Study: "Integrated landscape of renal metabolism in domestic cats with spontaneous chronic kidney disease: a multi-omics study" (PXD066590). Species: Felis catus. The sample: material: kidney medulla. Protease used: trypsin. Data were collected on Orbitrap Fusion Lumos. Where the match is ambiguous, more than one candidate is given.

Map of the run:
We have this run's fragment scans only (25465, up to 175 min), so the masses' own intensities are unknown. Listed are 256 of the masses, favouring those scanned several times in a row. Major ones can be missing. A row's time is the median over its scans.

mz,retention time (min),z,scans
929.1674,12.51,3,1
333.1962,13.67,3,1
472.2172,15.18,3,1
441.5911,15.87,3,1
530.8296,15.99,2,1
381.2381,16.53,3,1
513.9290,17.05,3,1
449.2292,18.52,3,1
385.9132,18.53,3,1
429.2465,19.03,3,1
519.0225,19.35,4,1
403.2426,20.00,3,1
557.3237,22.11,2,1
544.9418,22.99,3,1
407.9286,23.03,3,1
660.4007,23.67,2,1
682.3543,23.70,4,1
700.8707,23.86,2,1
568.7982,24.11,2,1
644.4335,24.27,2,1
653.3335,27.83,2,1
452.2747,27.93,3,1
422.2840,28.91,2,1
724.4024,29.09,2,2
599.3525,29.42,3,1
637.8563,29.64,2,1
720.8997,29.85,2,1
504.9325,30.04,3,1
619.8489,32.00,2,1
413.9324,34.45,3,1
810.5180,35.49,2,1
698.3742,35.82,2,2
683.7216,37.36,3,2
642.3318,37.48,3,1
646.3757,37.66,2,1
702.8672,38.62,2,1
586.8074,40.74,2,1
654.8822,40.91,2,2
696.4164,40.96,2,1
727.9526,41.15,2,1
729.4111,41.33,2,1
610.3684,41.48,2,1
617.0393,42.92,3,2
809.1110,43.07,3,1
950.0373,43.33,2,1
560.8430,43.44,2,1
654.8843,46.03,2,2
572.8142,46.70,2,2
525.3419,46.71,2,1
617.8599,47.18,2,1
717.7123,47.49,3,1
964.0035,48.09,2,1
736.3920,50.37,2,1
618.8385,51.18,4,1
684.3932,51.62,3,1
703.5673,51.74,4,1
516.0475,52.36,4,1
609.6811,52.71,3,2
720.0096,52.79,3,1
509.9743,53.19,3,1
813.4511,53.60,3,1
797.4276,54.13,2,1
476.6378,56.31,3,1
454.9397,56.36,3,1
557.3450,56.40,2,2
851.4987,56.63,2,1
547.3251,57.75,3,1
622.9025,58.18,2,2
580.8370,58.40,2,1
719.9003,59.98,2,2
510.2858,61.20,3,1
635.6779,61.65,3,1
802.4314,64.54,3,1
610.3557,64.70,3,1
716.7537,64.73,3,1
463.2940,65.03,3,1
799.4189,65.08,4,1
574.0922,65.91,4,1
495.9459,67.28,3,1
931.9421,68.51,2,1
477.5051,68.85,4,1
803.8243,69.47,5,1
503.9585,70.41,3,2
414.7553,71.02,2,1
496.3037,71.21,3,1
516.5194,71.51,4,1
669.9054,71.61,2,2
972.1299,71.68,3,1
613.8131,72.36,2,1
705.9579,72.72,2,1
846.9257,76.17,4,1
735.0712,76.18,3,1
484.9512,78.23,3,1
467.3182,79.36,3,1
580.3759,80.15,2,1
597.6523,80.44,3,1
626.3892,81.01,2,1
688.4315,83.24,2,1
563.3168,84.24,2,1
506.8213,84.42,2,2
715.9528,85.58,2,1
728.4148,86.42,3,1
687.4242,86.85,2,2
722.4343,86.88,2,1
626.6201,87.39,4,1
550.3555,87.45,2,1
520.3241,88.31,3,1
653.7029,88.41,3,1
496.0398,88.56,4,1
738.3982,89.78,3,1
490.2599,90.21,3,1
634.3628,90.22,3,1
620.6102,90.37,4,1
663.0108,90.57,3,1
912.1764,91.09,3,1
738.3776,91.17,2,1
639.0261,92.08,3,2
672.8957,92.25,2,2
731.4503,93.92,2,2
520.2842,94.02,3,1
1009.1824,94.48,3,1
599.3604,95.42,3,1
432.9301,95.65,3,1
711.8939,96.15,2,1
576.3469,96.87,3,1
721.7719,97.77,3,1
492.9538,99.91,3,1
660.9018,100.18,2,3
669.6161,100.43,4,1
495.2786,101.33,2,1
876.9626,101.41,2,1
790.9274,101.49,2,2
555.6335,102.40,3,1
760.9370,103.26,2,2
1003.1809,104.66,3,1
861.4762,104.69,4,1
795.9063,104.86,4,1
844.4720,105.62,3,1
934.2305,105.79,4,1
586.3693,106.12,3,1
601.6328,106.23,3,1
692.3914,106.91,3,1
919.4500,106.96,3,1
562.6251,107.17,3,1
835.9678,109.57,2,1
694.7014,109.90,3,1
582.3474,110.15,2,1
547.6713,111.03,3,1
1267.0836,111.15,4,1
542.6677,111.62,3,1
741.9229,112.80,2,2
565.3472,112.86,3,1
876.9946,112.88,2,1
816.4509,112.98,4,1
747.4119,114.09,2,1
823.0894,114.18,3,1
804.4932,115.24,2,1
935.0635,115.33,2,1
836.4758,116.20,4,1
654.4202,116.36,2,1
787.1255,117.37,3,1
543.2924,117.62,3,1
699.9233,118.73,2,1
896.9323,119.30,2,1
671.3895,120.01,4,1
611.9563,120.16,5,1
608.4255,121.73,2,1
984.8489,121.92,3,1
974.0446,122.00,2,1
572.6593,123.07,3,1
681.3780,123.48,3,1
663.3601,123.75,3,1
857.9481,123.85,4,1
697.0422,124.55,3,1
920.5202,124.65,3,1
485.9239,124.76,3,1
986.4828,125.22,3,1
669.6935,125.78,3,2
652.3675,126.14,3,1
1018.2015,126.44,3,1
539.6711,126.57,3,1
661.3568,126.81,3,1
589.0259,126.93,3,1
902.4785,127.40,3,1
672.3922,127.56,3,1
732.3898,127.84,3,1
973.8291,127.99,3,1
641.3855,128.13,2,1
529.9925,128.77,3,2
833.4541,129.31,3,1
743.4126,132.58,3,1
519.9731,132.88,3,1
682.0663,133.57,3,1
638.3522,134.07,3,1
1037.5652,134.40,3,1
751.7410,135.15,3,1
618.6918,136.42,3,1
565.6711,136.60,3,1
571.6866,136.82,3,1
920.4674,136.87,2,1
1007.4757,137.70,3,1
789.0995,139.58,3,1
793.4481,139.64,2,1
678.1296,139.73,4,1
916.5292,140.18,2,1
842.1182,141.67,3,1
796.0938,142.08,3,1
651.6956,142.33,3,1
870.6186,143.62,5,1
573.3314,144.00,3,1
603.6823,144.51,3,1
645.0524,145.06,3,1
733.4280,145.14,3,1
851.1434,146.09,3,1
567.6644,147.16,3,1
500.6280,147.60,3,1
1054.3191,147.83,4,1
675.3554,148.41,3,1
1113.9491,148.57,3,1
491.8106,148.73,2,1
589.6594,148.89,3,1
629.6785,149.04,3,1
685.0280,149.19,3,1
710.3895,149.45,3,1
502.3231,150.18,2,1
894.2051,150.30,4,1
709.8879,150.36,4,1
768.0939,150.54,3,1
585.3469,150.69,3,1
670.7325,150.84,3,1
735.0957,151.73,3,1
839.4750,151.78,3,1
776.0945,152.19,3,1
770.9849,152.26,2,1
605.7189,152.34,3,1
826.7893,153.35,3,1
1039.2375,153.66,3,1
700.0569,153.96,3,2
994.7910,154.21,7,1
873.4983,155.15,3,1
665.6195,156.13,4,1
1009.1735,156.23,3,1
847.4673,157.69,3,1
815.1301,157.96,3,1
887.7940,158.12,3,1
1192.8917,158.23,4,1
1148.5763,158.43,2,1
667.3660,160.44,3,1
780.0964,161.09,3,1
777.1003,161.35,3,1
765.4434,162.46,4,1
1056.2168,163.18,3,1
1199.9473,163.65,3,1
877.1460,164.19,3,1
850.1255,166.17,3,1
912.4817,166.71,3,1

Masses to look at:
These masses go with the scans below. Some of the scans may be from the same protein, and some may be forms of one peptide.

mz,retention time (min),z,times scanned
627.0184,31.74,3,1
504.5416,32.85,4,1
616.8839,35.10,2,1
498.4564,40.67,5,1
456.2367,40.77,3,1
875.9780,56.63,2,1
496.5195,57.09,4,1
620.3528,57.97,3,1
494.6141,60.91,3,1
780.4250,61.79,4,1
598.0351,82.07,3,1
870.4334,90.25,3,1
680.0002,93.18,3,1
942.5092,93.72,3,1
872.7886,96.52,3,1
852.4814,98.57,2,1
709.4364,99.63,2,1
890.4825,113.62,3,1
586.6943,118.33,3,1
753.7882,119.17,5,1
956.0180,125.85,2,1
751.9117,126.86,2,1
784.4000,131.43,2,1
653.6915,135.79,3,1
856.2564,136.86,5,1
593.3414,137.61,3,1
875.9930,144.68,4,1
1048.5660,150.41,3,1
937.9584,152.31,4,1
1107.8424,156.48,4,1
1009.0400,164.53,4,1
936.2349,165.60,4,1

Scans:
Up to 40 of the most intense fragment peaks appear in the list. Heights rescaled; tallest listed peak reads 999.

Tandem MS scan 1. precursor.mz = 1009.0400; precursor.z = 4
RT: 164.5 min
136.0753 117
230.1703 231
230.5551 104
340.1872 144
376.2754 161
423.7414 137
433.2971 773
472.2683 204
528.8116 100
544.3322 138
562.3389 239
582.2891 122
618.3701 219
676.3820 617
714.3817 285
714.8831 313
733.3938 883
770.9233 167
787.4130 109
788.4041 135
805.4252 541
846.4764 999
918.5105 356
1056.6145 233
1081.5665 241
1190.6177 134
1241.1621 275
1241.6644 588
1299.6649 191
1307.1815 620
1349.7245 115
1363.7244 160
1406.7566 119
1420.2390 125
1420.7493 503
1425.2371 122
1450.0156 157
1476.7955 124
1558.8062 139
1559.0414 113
Potential peptides:
1) [+229.1629]-TSTVDLPIENQLLWQIDREMLNLYIENEGK[+229.1629] (0.90)
Matched peaks:
mz,ion
376.2754,y1
433.2971,y2
562.3389,y3
676.3820,y4
805.4252,y5
918.5105,y6
1081.5665,y7
1190.6177,y17^2
618.3701,b4
733.3938,b5
846.4764,b6
1056.6145,b8
1241.1621,b19^2
1420.2390,b22^2
1476.7955,b23^2
544.3322,y3-H2O
787.4130,y5-H2O
788.4041,y5-NH3
340.1872,internal PIE
582.2891,internal PIENQ
136.0753,Y immonium
230.1703,intact tag
1241.6644,b19^2 iso1

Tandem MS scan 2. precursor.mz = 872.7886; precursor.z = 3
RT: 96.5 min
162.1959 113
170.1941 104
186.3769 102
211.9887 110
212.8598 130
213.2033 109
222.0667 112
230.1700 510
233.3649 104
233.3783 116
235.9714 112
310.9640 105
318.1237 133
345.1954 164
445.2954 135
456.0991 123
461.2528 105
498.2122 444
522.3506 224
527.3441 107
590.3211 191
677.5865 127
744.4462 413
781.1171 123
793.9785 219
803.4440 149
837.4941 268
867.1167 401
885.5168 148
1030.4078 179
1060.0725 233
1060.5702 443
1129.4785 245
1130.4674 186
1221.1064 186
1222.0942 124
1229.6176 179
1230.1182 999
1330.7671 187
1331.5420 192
Potential peptides:
1) SK[+229.1629]IQK[+229.1629]LESDVSAQMDYC[+57.0215]R (0.90)
Matched peaks:
mz,ion
498.2122,y3
1030.4078,y8
1129.4785,y9
1331.5420,y11
445.2954,b2
522.3506,b5^2
744.4462,b9^2
793.9785,b10^2
837.4941,b11^2
1060.0725,b15^2
318.1237,y2-NH3
867.1167,p-NH3^3
230.1700,intact tag
1060.5702,b15^2 iso1

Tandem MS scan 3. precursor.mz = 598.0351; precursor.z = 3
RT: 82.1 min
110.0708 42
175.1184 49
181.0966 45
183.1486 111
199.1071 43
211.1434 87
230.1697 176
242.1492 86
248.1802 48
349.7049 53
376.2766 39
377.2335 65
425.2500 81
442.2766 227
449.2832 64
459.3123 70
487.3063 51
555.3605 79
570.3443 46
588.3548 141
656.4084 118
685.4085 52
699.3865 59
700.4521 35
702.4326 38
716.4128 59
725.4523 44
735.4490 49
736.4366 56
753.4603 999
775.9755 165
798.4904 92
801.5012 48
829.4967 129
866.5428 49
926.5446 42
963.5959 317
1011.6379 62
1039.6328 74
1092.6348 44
Potential peptides:
1) IQTK[+229.1629]EPLPTLPLGR (0.99)
Matched peaks:
mz,ion
175.1184,y1
442.2766,y4
555.3605,y5
656.4084,y6
753.4603,y7
377.2335,y7^2
866.5428,y8
963.5959,y9
1092.6348,y10
725.4523,y11^2
775.9755,y12^2
242.1492,b2
700.4521,b4
829.4967,b5
926.5446,b6
1039.6328,b7
425.2500,y4-NH3
735.4490,y7-H2O
736.4366,y7-NH3
801.5012,a5
1011.6379,a7
181.0966,internal PT-H2O
183.1486,internal PL-CO
199.1071,internal PT
211.1434,internal PL
459.3123,internal TK[+229.1629]
487.3063,internal K[+229.1629]E
570.3443,internal TK[+229.1629]E-H2O
588.3548,internal TK[+229.1629]E
685.4085,internal TK[+229.1629]EP
716.4128,internal QTK[+229.1629]E
230.1697,intact tag

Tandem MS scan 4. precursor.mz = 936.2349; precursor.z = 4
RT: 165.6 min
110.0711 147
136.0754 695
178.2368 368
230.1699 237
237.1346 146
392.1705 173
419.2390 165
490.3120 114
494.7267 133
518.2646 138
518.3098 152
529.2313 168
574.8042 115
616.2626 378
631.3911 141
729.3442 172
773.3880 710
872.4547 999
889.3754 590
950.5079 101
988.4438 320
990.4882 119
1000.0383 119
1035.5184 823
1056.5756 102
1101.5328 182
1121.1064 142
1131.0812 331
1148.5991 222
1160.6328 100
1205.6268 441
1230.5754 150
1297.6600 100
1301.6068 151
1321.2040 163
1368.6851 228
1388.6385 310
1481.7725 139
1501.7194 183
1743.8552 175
Potential peptides:
1) [+229.1629]-LGEEDVYIGYLPLAHVLELSAELVC[+57.0215]LSHGC[+57.0215]R (0.99)
Matched peaks:
mz,ion
392.1705,y3
529.2313,y4
616.2626,y5
729.3442,y6
889.3754,y7
988.4438,y8
494.7267,y8^2
1101.5328,y9
1230.5754,y10
1301.6068,y11
1388.6385,y12
1501.7194,y13
1743.8552,y15
990.4882,y17^2
1131.0812,y20^2
1297.6600,y23^2
773.3880,b5
872.4547,b6
1035.5184,b7
1148.5991,b8
1205.6268,b9
1368.6851,b10
1481.7725,b11
950.5079,b15^2
1000.0383,b16^2
1056.5756,b17^2
1121.1064,b18^2
1321.2040,b22^2
237.1346,internal HV
419.2390,internal PLAH
518.3098,internal PLAHV
631.3911,internal PLAHVL
110.0711,H immonium
136.0754,Y immonium
230.1699,intact tag

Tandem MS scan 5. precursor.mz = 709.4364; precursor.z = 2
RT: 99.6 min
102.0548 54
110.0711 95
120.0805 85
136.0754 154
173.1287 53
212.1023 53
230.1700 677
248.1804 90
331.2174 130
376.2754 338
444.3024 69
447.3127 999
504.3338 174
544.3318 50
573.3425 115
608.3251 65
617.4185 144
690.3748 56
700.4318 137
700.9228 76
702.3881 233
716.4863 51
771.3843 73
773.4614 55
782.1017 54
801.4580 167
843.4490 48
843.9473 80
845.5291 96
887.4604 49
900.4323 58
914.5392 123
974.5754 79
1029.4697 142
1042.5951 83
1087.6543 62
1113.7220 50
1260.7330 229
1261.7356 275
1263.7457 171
Potential peptides:
1) [+229.1629]-TIEEVLQK[+229.1629] (0.99)
Matched peaks:
mz,ion
376.2754,y1
504.3338,y2
617.4185,y3
716.4863,y4
845.5291,y5
974.5754,y6
1087.6543,y7
544.3318,y7^2
331.2174,b1
444.3024,b2
573.3425,b3
702.3881,b4
801.4580,b5
914.5392,b6
1042.5951,b7
773.4614,a5
700.4318,p-H2O^2
700.9228,p-NH3^2
102.0548,E immonium
230.1700,intact tag

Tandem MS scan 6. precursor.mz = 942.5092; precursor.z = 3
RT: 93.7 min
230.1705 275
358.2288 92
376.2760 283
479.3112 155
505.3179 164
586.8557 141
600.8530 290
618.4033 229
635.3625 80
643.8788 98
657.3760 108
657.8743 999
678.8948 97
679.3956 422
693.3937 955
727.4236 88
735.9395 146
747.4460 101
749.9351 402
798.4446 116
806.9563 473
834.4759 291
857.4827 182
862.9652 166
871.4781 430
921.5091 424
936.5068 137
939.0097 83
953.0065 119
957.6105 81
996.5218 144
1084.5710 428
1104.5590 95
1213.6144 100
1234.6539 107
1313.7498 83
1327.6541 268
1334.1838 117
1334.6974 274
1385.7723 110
Potential peptides:
1) [+229.1629]-QIK[+229.1629]ENENAINEYSSELEK[+229.1629] (0.99)
Matched peaks:
mz,ion
376.2760,y1
505.3179,y2
618.4033,y3
747.4460,y4
834.4759,y5
921.5091,y6
1084.5710,y7
1213.6144,y8
1327.6541,y9
1234.6539,y17^2
358.2288,b1
957.6105,b4
479.3112,b4^2
600.8530,b6^2
657.8743,b7^2
1385.7723,b8
693.3937,b8^2
749.9351,b9^2
806.9563,b10^2
871.4781,b11^2
953.0065,b12^2
996.5218,b13^2
1104.5590,b15^2
798.4446,b10-NH3^2
862.9652,b11-NH3^2
936.5068,p-H2O^3
230.1705,intact tag

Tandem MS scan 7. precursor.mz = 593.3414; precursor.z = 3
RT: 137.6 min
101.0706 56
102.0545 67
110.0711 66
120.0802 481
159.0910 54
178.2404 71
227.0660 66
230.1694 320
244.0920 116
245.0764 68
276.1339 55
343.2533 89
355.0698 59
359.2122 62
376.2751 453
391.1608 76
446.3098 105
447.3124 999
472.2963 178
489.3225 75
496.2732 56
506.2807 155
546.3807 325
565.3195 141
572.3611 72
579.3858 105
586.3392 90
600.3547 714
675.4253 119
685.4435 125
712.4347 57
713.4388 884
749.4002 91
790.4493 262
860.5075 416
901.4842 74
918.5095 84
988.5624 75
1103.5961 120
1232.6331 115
Potential peptides:
1) [+229.1629]-LEQLFQDEVAK[+229.1629] (0.99)
Matched peaks:
mz,ion
376.2751,y1
447.3124,y2
546.3807,y3
675.4253,y4
790.4493,y5
918.5095,y6
343.2533,b1
472.2963,b2
600.3547,b3
713.4388,b4
860.5075,b5
988.5624,b6
1103.5961,b7
1232.6331,b8
901.4842,y6-NH3
572.3611,a3
685.4435,a4
227.0660,internal DE-H2O
244.0920,internal QD
245.0764,internal DE
276.1339,internal FQ
391.1608,internal FQD
101.0706,Q immonium
102.0545,E immonium
120.0802,F immonium
230.1694,intact tag

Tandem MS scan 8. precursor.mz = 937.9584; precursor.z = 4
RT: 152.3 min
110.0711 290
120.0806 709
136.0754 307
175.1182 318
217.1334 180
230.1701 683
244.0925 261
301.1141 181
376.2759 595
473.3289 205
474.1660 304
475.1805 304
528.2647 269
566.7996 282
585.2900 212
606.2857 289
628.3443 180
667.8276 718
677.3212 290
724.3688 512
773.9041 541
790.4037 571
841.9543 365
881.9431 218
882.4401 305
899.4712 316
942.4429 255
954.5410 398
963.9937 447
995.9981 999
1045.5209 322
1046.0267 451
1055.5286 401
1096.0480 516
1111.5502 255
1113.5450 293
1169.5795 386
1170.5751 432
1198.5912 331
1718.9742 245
Potential peptides:
1) [+229.1629]-QVAHLGC[+57.0215]HSDLVTDLDFSPFDDFLLATGSADR (0.90)
Matched peaks:
mz,ion
175.1182,y1
606.2857,y6
677.3212,y7
790.4037,y8
566.7996,b8^2
667.8276,b10^2
724.3688,b11^2
773.9041,b12^2
881.9431,b14^2
995.9981,b16^2
475.1805,internal PFDD
110.0711,H immonium
120.0806,F immonium
230.1701,intact tag
882.4401,b14^2 iso1

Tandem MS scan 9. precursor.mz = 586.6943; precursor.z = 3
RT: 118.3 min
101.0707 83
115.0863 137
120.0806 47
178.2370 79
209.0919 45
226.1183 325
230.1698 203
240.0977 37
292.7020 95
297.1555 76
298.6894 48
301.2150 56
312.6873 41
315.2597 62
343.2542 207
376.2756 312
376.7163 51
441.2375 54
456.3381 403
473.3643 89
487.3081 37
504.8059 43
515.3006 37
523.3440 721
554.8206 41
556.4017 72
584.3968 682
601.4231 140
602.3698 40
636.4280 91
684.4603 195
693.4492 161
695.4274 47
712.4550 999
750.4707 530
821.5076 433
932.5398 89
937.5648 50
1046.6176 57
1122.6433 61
Potential peptides:
1) [+229.1629]-LLQQPQAGGIFK[+229.1629] (0.99)
Matched peaks:
mz,ion
376.2756,y1
523.3440,y2
636.4280,y3
693.4492,y4
750.4707,y5
821.5076,y6
1046.6176,y8
343.2542,b1
456.3381,b2
584.3968,b3
712.4550,b4
937.5648,b6
1122.6433,b9
932.5398,y7-NH3
515.3006,y8-NH3^2
695.4274,b4-NH3
315.2597,a1
556.4017,a3
684.4603,a4
226.1183,internal QP
297.1555,internal PQA
101.0707,Q immonium
120.0806,F immonium
230.1698,intact tag

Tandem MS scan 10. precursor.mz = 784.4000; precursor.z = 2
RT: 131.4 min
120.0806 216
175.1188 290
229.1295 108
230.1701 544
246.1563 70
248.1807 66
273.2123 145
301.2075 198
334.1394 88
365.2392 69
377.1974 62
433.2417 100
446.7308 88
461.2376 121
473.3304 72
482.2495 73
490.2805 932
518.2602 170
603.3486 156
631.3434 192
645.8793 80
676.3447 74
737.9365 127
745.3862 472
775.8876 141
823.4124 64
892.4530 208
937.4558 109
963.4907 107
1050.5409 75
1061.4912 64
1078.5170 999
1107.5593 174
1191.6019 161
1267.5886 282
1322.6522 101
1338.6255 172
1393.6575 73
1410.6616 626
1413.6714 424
Potential peptides:
1) [+229.1629]-AC[+57.0215]GLNFADLMAR (0.99)
Matched peaks:
mz,ion
175.1188,y1
246.1563,y2
377.1974,y3
490.2805,y4
676.3447,y6
823.4124,y7
937.4558,y8
1050.5409,y9
1107.5593,y10
1267.5886,y11
301.2075,b1
461.2376,b2
518.2602,b3
631.3434,b4
745.3862,b5
892.4530,b6
963.4907,b7
1078.5170,b8
1191.6019,b9
1322.6522,b10
229.1295,y2-NH3
1061.4912,b8-NH3
273.2123,a1
433.2417,a2
603.3486,a4
775.8876,p-NH3^2
334.1394,internal FAD
120.0806,F immonium
230.1701,intact tag

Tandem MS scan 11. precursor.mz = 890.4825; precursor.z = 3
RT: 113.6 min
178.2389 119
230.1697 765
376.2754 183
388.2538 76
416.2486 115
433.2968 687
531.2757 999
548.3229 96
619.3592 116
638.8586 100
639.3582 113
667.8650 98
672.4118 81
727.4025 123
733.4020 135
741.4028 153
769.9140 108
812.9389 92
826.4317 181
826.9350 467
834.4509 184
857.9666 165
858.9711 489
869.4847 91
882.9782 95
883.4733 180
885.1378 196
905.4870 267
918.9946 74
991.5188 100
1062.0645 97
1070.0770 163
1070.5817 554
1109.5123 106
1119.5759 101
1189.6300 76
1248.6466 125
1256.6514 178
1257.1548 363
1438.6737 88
Potential peptides:
1) [+229.1629]-WDPYK[+229.1629]QGFGNIATNADGK[+229.1629] (0.99)
Matched peaks:
mz,ion
376.2754,y1
433.2968,y2
548.3229,y3
619.3592,y4
733.4020,y5
834.4509,y6
905.4870,y7
1189.6300,y10
1070.0770,y16^2
416.2486,b1
531.2757,b2
638.8586,b6^2
826.4317,b10^2
882.9782,b11^2
388.2538,a1
230.1697,intact tag
639.3582,b6^2 iso1
883.4733,b11^2 iso1

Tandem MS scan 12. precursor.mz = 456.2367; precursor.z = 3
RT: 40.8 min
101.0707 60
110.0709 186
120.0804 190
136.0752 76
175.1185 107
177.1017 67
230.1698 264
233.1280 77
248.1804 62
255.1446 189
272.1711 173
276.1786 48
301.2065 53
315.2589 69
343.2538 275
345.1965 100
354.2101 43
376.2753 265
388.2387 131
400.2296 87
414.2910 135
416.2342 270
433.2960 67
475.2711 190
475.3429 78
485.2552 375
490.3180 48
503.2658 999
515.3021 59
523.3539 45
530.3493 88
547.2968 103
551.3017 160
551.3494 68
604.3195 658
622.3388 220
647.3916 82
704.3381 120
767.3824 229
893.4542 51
Potential peptides:
1) [+229.1629]-DASPYGFQPR (0.99)
Matched peaks:
mz,ion
175.1185,y1
272.1711,y2
400.2296,y3
547.2968,y4
604.3195,y5
767.3824,y6
345.1965,b1
416.2342,b2
503.2658,b3
255.1446,y2-NH3
485.2552,b3-H2O
388.2387,a2
475.2711,a3
101.0707,Q immonium
120.0804,F immonium
136.0752,Y immonium
230.1698,intact tag

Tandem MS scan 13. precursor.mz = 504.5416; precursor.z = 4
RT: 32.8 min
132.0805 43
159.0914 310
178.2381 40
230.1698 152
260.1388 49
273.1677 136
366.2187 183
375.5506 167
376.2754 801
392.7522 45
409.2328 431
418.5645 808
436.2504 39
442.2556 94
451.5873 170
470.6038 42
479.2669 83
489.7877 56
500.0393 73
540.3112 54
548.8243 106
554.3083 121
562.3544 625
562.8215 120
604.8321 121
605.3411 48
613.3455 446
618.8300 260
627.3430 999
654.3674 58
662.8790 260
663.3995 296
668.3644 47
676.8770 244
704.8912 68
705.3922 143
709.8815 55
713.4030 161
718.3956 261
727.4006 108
Potential peptides:
1) [+229.1629]-RELRPNEEVTWK[+229.1629] (0.99)
Matched peaks:
mz,ion
376.2754,y1
562.3544,y2
663.3995,y3
392.7522,b4^2
562.8215,b7^2
375.5506,b7^3
627.3430,b8^2
418.5645,b8^3
676.8770,b9^2
451.5873,b9^3
727.4006,b10^2
273.1677,y2-NH3^2
489.7877,b6-NH3^2
554.3083,b7-NH3^2
618.8300,b8-NH3^2
668.3644,b9-NH3^2
718.3956,b10-H2O^2
500.0393,p-H2O^4
159.0914,W immonium
230.1698,intact tag

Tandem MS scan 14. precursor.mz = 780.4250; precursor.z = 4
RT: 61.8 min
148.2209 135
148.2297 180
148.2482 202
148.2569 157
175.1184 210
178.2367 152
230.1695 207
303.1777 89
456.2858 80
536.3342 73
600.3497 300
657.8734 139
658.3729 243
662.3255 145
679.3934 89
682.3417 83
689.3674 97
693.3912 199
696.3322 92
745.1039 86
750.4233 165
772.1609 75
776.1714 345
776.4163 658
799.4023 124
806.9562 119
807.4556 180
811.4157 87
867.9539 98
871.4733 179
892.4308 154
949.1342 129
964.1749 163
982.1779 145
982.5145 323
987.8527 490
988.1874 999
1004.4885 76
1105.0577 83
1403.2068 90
Relative to scan 6, the neutral mass is about 293.17 Da heavier. Shared peaks include scan 6's b7^2, b8^2, b10^2 and b11^2.
Potential peptides:
1) [+229.1629]-QIK[+229.1629]ENENAINEYSSELEK[+229.1629]HR (0.90)
Matched peaks:
mz,ion
175.1184,y1
456.2858,y5^2
689.3674,y9^2
536.3342,b5^2
657.8734,b7^2
693.3912,b8^2
806.9562,b10^2
871.4733,b11^2
982.1779,b19^3
776.1714,p-NH3^4
230.1695,intact tag
776.4163,p-NH3^4 iso1
807.4556,b10^2 iso1
982.5145,b19^3 iso1

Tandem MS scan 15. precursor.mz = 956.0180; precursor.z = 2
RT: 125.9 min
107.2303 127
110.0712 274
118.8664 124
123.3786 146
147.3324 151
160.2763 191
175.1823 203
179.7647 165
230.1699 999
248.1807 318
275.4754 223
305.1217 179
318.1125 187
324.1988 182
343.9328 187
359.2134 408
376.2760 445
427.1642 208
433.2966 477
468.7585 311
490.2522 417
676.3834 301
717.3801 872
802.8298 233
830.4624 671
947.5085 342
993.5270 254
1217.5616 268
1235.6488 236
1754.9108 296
Relative to scan 1, this peptide measures about 2122.11 Da lighter. Recurring here: scan 1's y1, y2 and y4.
Potential peptides:
1) [+229.1629]-EMLNLYIENEGK[+229.1629] (0.99)
Matched peaks:
mz,ion
376.2760,y1
433.2966,y2
676.3834,y4
359.2134,b1
490.2522,b2
717.3801,b4
830.4624,b5
993.5270,b6
1235.6488,b8
947.5085,p-NH3^2
230.1699,intact tag

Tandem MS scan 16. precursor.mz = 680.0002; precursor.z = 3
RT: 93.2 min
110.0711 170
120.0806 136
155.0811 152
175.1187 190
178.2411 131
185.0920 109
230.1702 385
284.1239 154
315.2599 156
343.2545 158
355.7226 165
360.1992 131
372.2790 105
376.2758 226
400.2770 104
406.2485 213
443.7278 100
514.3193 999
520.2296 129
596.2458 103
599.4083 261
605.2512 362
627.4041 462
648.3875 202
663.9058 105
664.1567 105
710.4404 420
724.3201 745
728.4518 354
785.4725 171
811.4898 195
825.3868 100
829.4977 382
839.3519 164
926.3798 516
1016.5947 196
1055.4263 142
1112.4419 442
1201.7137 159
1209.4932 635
Potential peptides:
1) [+229.1629]-GLNLTTPGESDGFC[+57.0215]ANR (0.98)
Matched peaks:
mz,ion
175.1187,y1
360.1992,y3
520.2296,y4
724.3201,y6
839.3519,y7
926.3798,y8
1055.4263,y9
1112.4419,y10
1209.4932,y11
605.2512,y11^2
400.2770,b2
514.3193,b3
627.4041,b4
728.4518,b5
829.4977,b6
596.2458,y11-H2O^2
710.4404,b5-H2O
811.4898,b6-H2O
372.2790,a2
599.4083,a4
155.0811,internal PG
284.1239,internal PGE
120.0806,F immonium
230.1702,intact tag

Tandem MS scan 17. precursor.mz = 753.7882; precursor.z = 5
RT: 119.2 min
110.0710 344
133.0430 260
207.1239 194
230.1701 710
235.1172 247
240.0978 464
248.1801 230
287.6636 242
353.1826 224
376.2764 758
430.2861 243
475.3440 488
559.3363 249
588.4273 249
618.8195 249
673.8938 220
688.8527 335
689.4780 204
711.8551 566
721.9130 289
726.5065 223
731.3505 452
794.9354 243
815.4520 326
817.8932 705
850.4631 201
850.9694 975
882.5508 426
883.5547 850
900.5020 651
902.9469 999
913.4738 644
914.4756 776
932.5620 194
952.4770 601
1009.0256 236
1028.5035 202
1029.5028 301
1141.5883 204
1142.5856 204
Potential peptides:
1) [+229.1629]-KAPDAGGC[+57.0215]LHADPDLGVLC[+57.0215]PTGC[+57.0215]QLQDTLVK[+229.1629] (0.90)
Matched peaks:
mz,ion
376.2764,y1
475.3440,y2
588.4273,y3
689.4780,y4
932.5620,y6
794.9354,y12^2
618.8195,b10^2
711.8551,b12^2
817.8932,b14^2
902.9469,b16^2
952.4770,b17^2
1009.0256,b18^2
110.0710,H immonium
133.0430,C(cam) immonium
230.1701,intact tag

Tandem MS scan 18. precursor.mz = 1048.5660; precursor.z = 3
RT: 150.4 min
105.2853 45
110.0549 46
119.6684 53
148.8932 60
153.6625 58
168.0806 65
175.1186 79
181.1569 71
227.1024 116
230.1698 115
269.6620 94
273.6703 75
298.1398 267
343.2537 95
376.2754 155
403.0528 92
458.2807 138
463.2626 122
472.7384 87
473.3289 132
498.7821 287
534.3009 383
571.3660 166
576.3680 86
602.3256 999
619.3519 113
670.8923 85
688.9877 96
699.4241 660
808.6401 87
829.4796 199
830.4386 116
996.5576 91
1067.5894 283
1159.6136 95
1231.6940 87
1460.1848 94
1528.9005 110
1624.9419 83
Potential peptides:
1) [+229.1629]-DLLQPEAAVALLEAQAGTGHVIDPATSAR (0.90)
Matched peaks:
mz,ion
175.1186,y1
602.3256,y6
830.4386,y8
458.2807,b2
571.3660,b3
699.4241,b4
996.5576,b7
1067.5894,b8
227.1024,internal PE
298.1398,internal PEA
230.1698,intact tag

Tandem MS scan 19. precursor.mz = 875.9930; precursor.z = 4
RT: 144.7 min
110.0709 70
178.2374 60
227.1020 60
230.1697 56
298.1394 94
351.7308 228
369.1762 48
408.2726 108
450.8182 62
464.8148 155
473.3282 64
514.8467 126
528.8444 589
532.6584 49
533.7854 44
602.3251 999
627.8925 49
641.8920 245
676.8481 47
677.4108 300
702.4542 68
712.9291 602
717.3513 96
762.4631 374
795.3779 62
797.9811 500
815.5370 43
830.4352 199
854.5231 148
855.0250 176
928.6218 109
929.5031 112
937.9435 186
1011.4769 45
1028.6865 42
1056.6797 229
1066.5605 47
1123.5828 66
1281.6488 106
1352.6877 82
Relative to scan 18, this peptide measures about 357.27 Da heavier. Recurring here: that scan's y6 and y8. Shifted by that mass: scan 18's b2 to 815.5370 (b3 here), b3 to 928.6218 (b4 here), b4 to 1056.6797 (b5 here).
Potential peptides:
1) [+229.1629]-K[+229.1629]DLLQPEAAVALLEAQAGTGHVIDPATSAR (0.99)
Matched peaks:
mz,ion
602.3251,y6
717.3513,y7
830.4352,y8
929.5031,y9
1066.5605,y10
533.7854,y10^2
1123.5828,y11
1281.6488,y13
1352.6877,y14
676.8481,y14^2
702.4542,b2
351.7308,b2^2
815.5370,b3
408.2726,b3^2
928.6218,b4
464.8148,b4^2
1056.6797,b5
528.8444,b5^2
641.8920,b7^2
677.4108,b8^2
712.9291,b9^2
762.4631,b10^2
797.9811,b11^2
854.5231,b12^2
1028.6865,a5
227.1020,internal PE
298.1394,internal PEA
369.1762,internal PEAA
110.0709,H immonium
230.1697,intact tag
855.0250,b12^2 iso1

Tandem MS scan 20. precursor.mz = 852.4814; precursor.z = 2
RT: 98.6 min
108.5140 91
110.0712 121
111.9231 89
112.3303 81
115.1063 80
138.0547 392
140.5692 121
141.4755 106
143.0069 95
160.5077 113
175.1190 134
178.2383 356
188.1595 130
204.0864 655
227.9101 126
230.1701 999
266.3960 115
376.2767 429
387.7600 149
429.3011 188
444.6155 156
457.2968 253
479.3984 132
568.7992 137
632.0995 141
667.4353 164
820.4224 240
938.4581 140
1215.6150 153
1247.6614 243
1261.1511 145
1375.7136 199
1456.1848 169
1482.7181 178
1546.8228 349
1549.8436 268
Potential peptides:
1) [+229.1629]-VGAPLVC[+57.0215]C[+57.0215]EIK[+229.1629] (0.75)
Matched peaks:
mz,ion
376.2767,y1
938.4581,y5
1247.6614,y8
1375.7136,y10
457.2968,b3
667.4353,b5
1215.6150,b9
429.3011,a3
230.1701,intact tag

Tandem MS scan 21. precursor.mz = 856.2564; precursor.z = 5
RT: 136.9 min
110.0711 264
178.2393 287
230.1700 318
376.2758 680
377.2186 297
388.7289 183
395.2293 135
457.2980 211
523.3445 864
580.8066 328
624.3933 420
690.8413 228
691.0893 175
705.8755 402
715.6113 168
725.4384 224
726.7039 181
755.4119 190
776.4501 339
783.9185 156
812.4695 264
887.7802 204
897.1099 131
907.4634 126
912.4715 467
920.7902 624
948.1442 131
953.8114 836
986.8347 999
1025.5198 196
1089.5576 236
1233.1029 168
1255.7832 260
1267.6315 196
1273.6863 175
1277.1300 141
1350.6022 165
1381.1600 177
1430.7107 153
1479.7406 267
Potential peptides:
1) [+229.1629]-FQHFATQAIHVGQEPEQWTSHAVVPPISLSTTFK[+229.1629] (0.99)
Matched peaks:
mz,ion
376.2758,y1
523.3445,y2
624.3933,y3
725.4384,y4
812.4695,y5
1089.5576,b7
580.8066,b8^2
1273.6863,b9
705.8755,b10^2
755.4119,b11^2
783.9185,b12^2
912.4715,b14^2
1025.5198,b16^2
726.7039,b17^3
1233.1029,b19^2
897.1099,b21^3
920.7902,b22^3
953.8114,b23^3
1479.7406,b24^2
986.8347,b24^3
1267.6315,b20-H2O^2
395.2293,internal PPIS
110.0711,H immonium
230.1700,intact tag

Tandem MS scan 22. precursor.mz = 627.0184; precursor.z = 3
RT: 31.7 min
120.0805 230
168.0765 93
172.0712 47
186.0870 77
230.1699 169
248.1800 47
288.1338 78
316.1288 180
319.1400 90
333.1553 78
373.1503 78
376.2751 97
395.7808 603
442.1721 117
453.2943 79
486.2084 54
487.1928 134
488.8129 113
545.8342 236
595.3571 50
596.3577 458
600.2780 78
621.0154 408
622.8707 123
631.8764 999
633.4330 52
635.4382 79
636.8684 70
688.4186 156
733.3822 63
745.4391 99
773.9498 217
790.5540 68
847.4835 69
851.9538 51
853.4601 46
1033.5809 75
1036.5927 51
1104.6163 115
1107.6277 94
Potential peptides:
1) QGFGNIATNADGK[+229.1629]K[+229.1629] (0.99)
Matched peaks:
mz,ion
376.2751,y1
790.5540,y3
395.7808,y3^2
453.2943,y4^2
488.8129,y5^2
545.8342,y6^2
596.3577,y7^2
631.8764,y8^2
688.4186,y9^2
745.4391,y10^2
773.9498,y11^2
847.4835,y12^2
186.0870,b2
333.1553,b3
622.8707,y8-H2O^2
168.0765,b2-H2O
316.1288,b3-NH3
373.1503,b4-NH3
486.2084,b5-H2O
487.1928,b5-NH3
600.2780,b6-NH3
621.0154,p-H2O^3
172.0712,internal GN
319.1400,internal FGN
120.0805,F immonium
230.1699,intact tag

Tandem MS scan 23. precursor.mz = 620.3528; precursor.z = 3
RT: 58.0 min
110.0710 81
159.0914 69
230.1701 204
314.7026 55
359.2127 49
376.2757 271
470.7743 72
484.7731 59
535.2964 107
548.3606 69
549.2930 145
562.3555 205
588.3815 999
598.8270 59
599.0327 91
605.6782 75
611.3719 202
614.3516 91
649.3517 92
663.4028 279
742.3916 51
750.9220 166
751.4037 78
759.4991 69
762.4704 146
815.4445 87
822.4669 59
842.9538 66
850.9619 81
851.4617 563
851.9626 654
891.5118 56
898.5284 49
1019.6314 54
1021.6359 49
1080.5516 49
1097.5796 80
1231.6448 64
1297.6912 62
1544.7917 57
Compared with scan 13, this peptide measures about 156.10 Da lighter. Recurring here: scan 13's y1, y2 and y3. Shifted by that mass, divided by the ion's charge: that scan's b4^2 to 314.7026 (b3^2 here), b7^2 to 484.7731 (b6^2 here), b8^2 to 549.2930 (b7^2 here), b9^2 to 598.8270 (b8^2 here), b10^2 to 649.3517 (b9^2 here).
Potential peptides:
1) [+229.1629]-ELRPNEEVTWK[+229.1629] (0.99)
Matched peaks:
mz,ion
376.2757,y1
562.3555,y2
663.4028,y3
762.4704,y4
891.5118,y5
1231.6448,y8
750.9220,y10^2
359.2127,b1
314.7026,b3^2
484.7731,b6^2
1097.5796,b7
549.2930,b7^2
598.8270,b8^2
1297.6912,b9
649.3517,b9^2
742.3916,b10^2
611.3719,b3-NH3
822.4669,b5-NH3
1080.5516,b7-NH3
614.3516,p-H2O^3
159.0914,W immonium
230.1701,intact tag

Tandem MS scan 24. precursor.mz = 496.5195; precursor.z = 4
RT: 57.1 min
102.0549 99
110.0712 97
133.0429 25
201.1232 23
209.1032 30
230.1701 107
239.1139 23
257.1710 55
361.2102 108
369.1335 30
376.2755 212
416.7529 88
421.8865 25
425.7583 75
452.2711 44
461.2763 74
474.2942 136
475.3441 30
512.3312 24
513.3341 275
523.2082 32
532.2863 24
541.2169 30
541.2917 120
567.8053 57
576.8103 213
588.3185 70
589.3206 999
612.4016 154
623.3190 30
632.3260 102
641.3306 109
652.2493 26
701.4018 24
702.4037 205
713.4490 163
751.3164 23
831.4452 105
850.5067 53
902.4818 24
Potential peptides:
1) [+229.1629]-MIDIEAC[+57.0215]AHTVHK[+229.1629] (0.99)
Matched peaks:
mz,ion
376.2755,y1
513.3341,y2
257.1710,y2^2
612.4016,y3
713.4490,y4
850.5067,y5
425.7583,y5^2
461.2763,y6^2
541.2917,y7^2
576.8103,y8^2
641.3306,y9^2
361.2102,b1
474.2942,b2
589.3206,b3
702.4037,b4
831.4452,b5
902.4818,b6
416.7529,y5-H2O^2
452.2711,y6-H2O^2
532.2863,y7-H2O^2
567.8053,y8-H2O^2
632.3260,y9-H2O^2
201.1232,internal TV
209.1032,internal AH
239.1139,internal HT
369.1335,internal C[+57.0215]AH
102.0549,E immonium
110.0712,H immonium
133.0429,C(cam) immonium
230.1701,intact tag

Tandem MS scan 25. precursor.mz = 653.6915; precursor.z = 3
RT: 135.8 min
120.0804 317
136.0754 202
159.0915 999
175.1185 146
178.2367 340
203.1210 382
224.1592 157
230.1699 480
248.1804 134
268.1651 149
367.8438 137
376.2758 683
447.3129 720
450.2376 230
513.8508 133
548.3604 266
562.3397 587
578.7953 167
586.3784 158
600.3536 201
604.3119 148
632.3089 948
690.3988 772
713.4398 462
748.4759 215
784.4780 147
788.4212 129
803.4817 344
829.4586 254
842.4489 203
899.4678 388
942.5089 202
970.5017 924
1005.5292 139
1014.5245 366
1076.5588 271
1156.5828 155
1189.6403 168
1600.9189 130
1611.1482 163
Potential peptides:
1) [+229.1629]-DSAEPLGAWLQDAK[+229.1629] (0.99)
Matched peaks:
mz,ion
376.2758,y1
447.3129,y2
224.1592,y2^2
562.3397,y3
690.3988,y4
803.4817,y5
632.3089,b4
842.4489,b6
899.4678,b7
970.5017,b8
1156.5828,b9
604.3119,a4
942.5089,a8
268.1651,internal PLG
159.0915,W immonium
230.1699,intact tag

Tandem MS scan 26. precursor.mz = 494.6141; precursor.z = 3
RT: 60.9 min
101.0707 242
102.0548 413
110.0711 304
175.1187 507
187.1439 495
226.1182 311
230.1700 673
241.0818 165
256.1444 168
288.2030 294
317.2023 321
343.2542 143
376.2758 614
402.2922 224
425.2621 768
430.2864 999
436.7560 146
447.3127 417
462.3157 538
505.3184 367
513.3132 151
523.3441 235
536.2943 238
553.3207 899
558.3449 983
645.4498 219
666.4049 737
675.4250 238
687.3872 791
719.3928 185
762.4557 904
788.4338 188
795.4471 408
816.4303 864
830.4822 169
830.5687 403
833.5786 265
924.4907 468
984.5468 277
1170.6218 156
Potential peptides:
1) [+229.1629]-SIQEELQHLR (0.99)
Matched peaks:
mz,ion
175.1187,y1
288.2030,y2
425.2621,y3
553.3207,y4
666.4049,y5
795.4471,y6
924.4907,y7
317.2023,b1
430.2864,b2
558.3449,b3
687.3872,b4
816.4303,b5
536.2943,y4-NH3
402.2922,a2
788.4338,a5
101.0707,Q immonium
102.0548,E immonium
110.0711,H immonium
230.1700,intact tag

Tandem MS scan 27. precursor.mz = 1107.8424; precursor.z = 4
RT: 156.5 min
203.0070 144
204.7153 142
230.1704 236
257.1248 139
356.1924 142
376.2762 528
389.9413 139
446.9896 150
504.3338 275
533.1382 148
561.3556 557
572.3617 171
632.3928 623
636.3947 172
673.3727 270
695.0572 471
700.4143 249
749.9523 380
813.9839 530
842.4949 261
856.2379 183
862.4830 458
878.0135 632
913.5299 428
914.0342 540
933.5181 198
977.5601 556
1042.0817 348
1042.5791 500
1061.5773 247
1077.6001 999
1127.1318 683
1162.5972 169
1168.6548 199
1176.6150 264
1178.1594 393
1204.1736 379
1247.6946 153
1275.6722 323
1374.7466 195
Potential peptides:
1) [+229.1629]-SLQDLK[+229.1629]QQVQGAAQEAVTAAGSSAQQVVDQATEAGQK[+229.1629] (0.99)
Matched peaks:
mz,ion
376.2762,y1
504.3338,y2
561.3556,y3
632.3928,y4
862.4830,y6
933.5181,y7
1061.5773,y8
1176.6150,y9
1275.6722,y10
1374.7466,y11
673.3727,b4
572.3617,b6^2
636.3947,b7^2
700.4143,b8^2
749.9523,b9^2
813.9839,b10^2
842.4949,b11^2
878.0135,b12^2
913.5299,b13^2
977.5601,b14^2
1042.0817,b15^2
1077.6001,b16^2
1127.1318,b17^2
1168.6548,b18-H2O^2
1204.1736,b19-H2O^2
257.1248,internal QQ
356.1924,internal QQV
230.1704,intact tag
914.0342,b13^2 iso1
1042.5791,b15^2 iso1

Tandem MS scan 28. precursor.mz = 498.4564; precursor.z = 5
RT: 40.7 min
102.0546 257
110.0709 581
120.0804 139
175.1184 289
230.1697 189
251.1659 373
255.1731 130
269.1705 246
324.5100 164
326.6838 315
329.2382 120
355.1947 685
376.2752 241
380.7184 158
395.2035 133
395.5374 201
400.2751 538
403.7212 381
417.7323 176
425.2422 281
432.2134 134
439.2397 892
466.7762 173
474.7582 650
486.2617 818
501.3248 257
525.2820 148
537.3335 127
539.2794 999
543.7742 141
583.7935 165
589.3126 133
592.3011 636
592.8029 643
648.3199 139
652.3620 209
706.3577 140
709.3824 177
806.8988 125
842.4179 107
Potential peptides:
1) [+229.1629]-VAHDGPAAEVEPDHAFDGLRR (0.99)
Matched peaks:
mz,ion
175.1184,y1
501.3248,y4
251.1659,y4^2
417.7323,y7^2
486.2617,y8^2
324.5100,y8^3
543.7742,y9^2
592.3011,y10^2
395.2035,y10^3
706.3577,y12^2
329.2382,b1
400.2751,b2
537.3335,b3
269.1705,b3^2
652.3620,b4
326.6838,b4^2
709.3824,b5
355.1947,b5^2
403.7212,b6^2
439.2397,b7^2
474.7582,b8^2
539.2794,b9^2
583.7935,y10-NH3^2
102.0546,E immonium
110.0709,H immonium
120.0804,F immonium
230.1697,intact tag
592.8029,y10^2 iso1

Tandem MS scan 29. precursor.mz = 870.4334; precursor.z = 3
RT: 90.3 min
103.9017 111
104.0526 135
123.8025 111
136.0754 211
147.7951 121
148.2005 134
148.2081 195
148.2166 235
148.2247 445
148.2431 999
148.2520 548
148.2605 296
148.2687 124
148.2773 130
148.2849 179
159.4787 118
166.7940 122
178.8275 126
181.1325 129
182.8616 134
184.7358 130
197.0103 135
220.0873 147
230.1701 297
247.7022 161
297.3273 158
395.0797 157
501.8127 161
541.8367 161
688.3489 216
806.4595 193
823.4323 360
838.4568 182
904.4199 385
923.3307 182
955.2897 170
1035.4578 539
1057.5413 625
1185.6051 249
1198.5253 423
Potential peptides:
1) [+229.1629]-NGGETSEMYLIQPHSSITPYR (0.90)
Matched peaks:
mz,ion
823.4323,y7
1057.5413,y9
1185.6051,y10
688.3489,b5
904.4199,b7
1035.4578,b8
1198.5253,b9
104.0526,M immonium
136.0754,Y immonium
230.1701,intact tag

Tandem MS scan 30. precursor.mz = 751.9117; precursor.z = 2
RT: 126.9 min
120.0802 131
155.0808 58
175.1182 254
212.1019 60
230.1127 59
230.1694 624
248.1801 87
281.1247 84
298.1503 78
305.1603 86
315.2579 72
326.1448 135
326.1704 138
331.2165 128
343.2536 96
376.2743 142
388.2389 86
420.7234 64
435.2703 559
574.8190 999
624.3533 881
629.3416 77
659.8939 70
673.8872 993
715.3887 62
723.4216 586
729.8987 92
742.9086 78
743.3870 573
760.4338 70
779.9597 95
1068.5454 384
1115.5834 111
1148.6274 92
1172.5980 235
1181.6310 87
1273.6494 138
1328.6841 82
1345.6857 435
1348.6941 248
Potential peptides:
1) [+229.1629]-TGPSGNPLDLFR (0.99)
Matched peaks:
mz,ion
175.1182,y1
435.2703,y3
760.4338,y6
1115.5834,y10
1172.5980,y11
331.2165,b1
388.2389,b2
629.3416,b5
743.3870,b6
1068.5454,b9
1181.6310,b10
1328.6841,b11
305.1603,y2-NH3
715.3887,a6
742.9086,p-H2O^2
326.1704,internal PLD
120.0802,F immonium
230.1694,intact tag

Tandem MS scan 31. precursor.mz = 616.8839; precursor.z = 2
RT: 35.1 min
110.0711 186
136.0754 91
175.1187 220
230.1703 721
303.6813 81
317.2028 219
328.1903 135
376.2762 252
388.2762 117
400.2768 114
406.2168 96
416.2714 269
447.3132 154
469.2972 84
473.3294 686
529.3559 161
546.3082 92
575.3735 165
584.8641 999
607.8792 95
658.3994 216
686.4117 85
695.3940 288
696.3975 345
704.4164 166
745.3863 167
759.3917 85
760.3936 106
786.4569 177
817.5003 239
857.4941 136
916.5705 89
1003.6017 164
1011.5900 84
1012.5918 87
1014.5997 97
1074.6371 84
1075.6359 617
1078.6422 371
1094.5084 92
Potential peptides:
1) [+229.1629]-SVLEQAK[+229.1629] (0.99)
Matched peaks:
mz,ion
376.2762,y1
447.3132,y2
575.3735,y3
704.4164,y4
817.5003,y5
916.5705,y6
317.2028,b1
416.2714,b2
529.3559,b3
658.3994,b4
786.4569,b5
857.4941,b6
686.4117,y4-H2O
388.2762,a2
607.8792,p-H2O^2
230.1703,intact tag

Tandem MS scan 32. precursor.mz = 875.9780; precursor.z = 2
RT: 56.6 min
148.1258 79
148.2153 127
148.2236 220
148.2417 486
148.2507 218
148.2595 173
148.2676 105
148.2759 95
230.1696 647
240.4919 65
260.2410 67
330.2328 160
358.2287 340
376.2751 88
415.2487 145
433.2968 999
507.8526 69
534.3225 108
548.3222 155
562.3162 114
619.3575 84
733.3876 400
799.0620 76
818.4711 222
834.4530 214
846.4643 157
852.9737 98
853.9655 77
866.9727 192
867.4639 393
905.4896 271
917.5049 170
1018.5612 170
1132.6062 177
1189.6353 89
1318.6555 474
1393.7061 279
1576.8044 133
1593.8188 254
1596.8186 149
Against scan 11, the neutral mass is about 918.48 Da lighter. Shared peaks include scan 11's y1, y2, y3, y4, y6, y7 and y10.
Potential peptides:
1) [+229.1629]-QGFGNIATNADGK[+229.1629] (0.99)
Matched peaks:
mz,ion
376.2751,y1
433.2968,y2
548.3222,y3
619.3575,y4
834.4530,y6
905.4896,y7
1189.6353,y10
1393.7061,y12
358.2287,b1
415.2487,b2
562.3162,b3
733.3876,b5
846.4643,b6
917.5049,b7
1018.5612,b8
1132.6062,b9
1318.6555,b11
330.2328,a1
534.3225,a3
818.4711,a6
866.9727,p-H2O^2
867.4639,p-NH3^2
230.1696,intact tag

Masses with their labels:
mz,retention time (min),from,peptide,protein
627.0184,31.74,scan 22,QGFGNIATNADGK[+229.1629]K[+229.1629],FGB
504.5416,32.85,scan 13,[+229.1629]-RELRPNEEVTWK[+229.1629],NDUFB1
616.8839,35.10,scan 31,[+229.1629]-SVLEQAK[+229.1629],HSPA4
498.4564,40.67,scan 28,[+229.1629]-VAHDGPAAEVEPDHAFDGLRR,PYGM
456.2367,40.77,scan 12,[+229.1629]-DASPYGFQPR,CTH
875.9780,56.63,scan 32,[+229.1629]-QGFGNIATNADGK[+229.1629],FGB
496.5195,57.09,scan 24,[+229.1629]-MIDIEAC[+57.0215]AHTVHK[+229.1629],CTH
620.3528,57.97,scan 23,[+229.1629]-ELRPNEEVTWK[+229.1629],NDUFB1
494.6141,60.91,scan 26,[+229.1629]-SIQEELQHLR,PYGM
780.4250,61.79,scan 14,[+229.1629]-QIK[+229.1629]ENENAINEYSSELEK[+229.1629]HR,FGB
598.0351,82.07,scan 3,IQTK[+229.1629]EPLPTLPLGR,HTRA2
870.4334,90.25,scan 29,[+229.1629]-NGGETSEMYLIQPHSSITPYR,FGB
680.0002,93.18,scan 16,[+229.1629]-GLNLTTPGESDGFC[+57.0215]ANR,Coronin (A0ABI7WHQ9)
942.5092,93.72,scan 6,[+229.1629]-QIK[+229.1629]ENENAINEYSSELEK[+229.1629],FGB
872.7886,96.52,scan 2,SK[+229.1629]IQK[+229.1629]LESDVSAQMDYC[+57.0215]R,FGB
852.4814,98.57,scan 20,[+229.1629]-VGAPLVC[+57.0215]C[+57.0215]EIK[+229.1629] (uncertain),"ACSL3, if the peptide is right"
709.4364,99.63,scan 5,[+229.1629]-TIEEVLQK[+229.1629],PITRM1
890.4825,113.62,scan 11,[+229.1629]-WDPYK[+229.1629]QGFGNIATNADGK[+229.1629],FGB
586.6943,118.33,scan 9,[+229.1629]-LLQQPQAGGIFK[+229.1629],RGN
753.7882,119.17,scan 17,[+229.1629]-KAPDAGGC[+57.0215]LHADPDLGVLC[+57.0215]PTGC[+57.0215]QLQDTLVK[+229.1629],FGB
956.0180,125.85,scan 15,[+229.1629]-EMLNLYIENEGK[+229.1629],HSPA4
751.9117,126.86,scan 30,[+229.1629]-TGPSGNPLDLFR,SLC22A13
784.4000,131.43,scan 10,[+229.1629]-AC[+57.0215]GLNFADLMAR,VAT1
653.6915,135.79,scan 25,[+229.1629]-DSAEPLGAWLQDAK[+229.1629],PYGM
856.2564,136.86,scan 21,[+229.1629]-FQHFATQAIHVGQEPEQWTSHAVVPPISLSTTFK[+229.1629],CTH
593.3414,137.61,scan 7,[+229.1629]-LEQLFQDEVAK[+229.1629],PYGM
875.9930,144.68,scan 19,[+229.1629]-K[+229.1629]DLLQPEAAVALLEAQAGTGHVIDPATSAR,PYGM
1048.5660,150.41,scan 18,[+229.1629]-DLLQPEAAVALLEAQAGTGHVIDPATSAR,PYGM
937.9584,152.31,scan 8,[+229.1629]-QVAHLGC[+57.0215]HSDLVTDLDFSPFDDFLLATGSADR,Coronin (A0ABI7WHQ9)
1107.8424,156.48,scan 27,[+229.1629]-SLQDLK[+229.1629]QQVQGAAQEAVTAAGSSAQQVVDQATEAGQK[+229.1629],ADIRF
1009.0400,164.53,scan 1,[+229.1629]-TSTVDLPIENQLLWQIDREMLNLYIENEGK[+229.1629],HSPA4
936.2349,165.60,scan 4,[+229.1629]-LGEEDVYIGYLPLAHVLELSAELVC[+57.0215]LSHGC[+57.0215]R,ACSL3

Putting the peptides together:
- Scans 1, 15 and 31: 3 peptides of Heat shock 70 kDa protein 4 (HSPA4, A0ABI7ZTF3). These scans cover residues 341-347 and 592-621 of its 858 residues.
- Scans 2, 6, 11, 14, 17, 22, 29 and 32: 8 peptides of Fibrinogen beta chain (FGB, A0ABI7Z0Z5). These scans cover residues 128-158, 201-220, 247-264, 287-307 and 336-354 of its 531 residues.
- Scans 7, 18, 19, 25, 26 and 28: 6 peptides of Plectin (PYGM, A0ABI7VTX6). These scans cover residues 1600-1613, 1803-1812, 2902-2912, 3017-3037 and 3432-3461 of its 4933 residues.
- Scans 8 and 16: 2 peptides of Coronin (LOC101093982, A0ABI7WHQ9). These scans cover residues 69-100 and 490-506 of its 925 residues.
- Scans 12, 21 and 24: 3 peptides of Cystathionine gamma-lyase (CTH, A0ABI7Y2U1). These scans cover residues 5-48 and 166-178 of its 405 residues.
- Scans 13 and 23: 2 peptides of NADH dehydrogenase [ubiquinone] 1 beta subcomplex subunit 1 (NDUFB1, A0ABI7XXX3). These scans cover residues 101-112 of its 112 residues.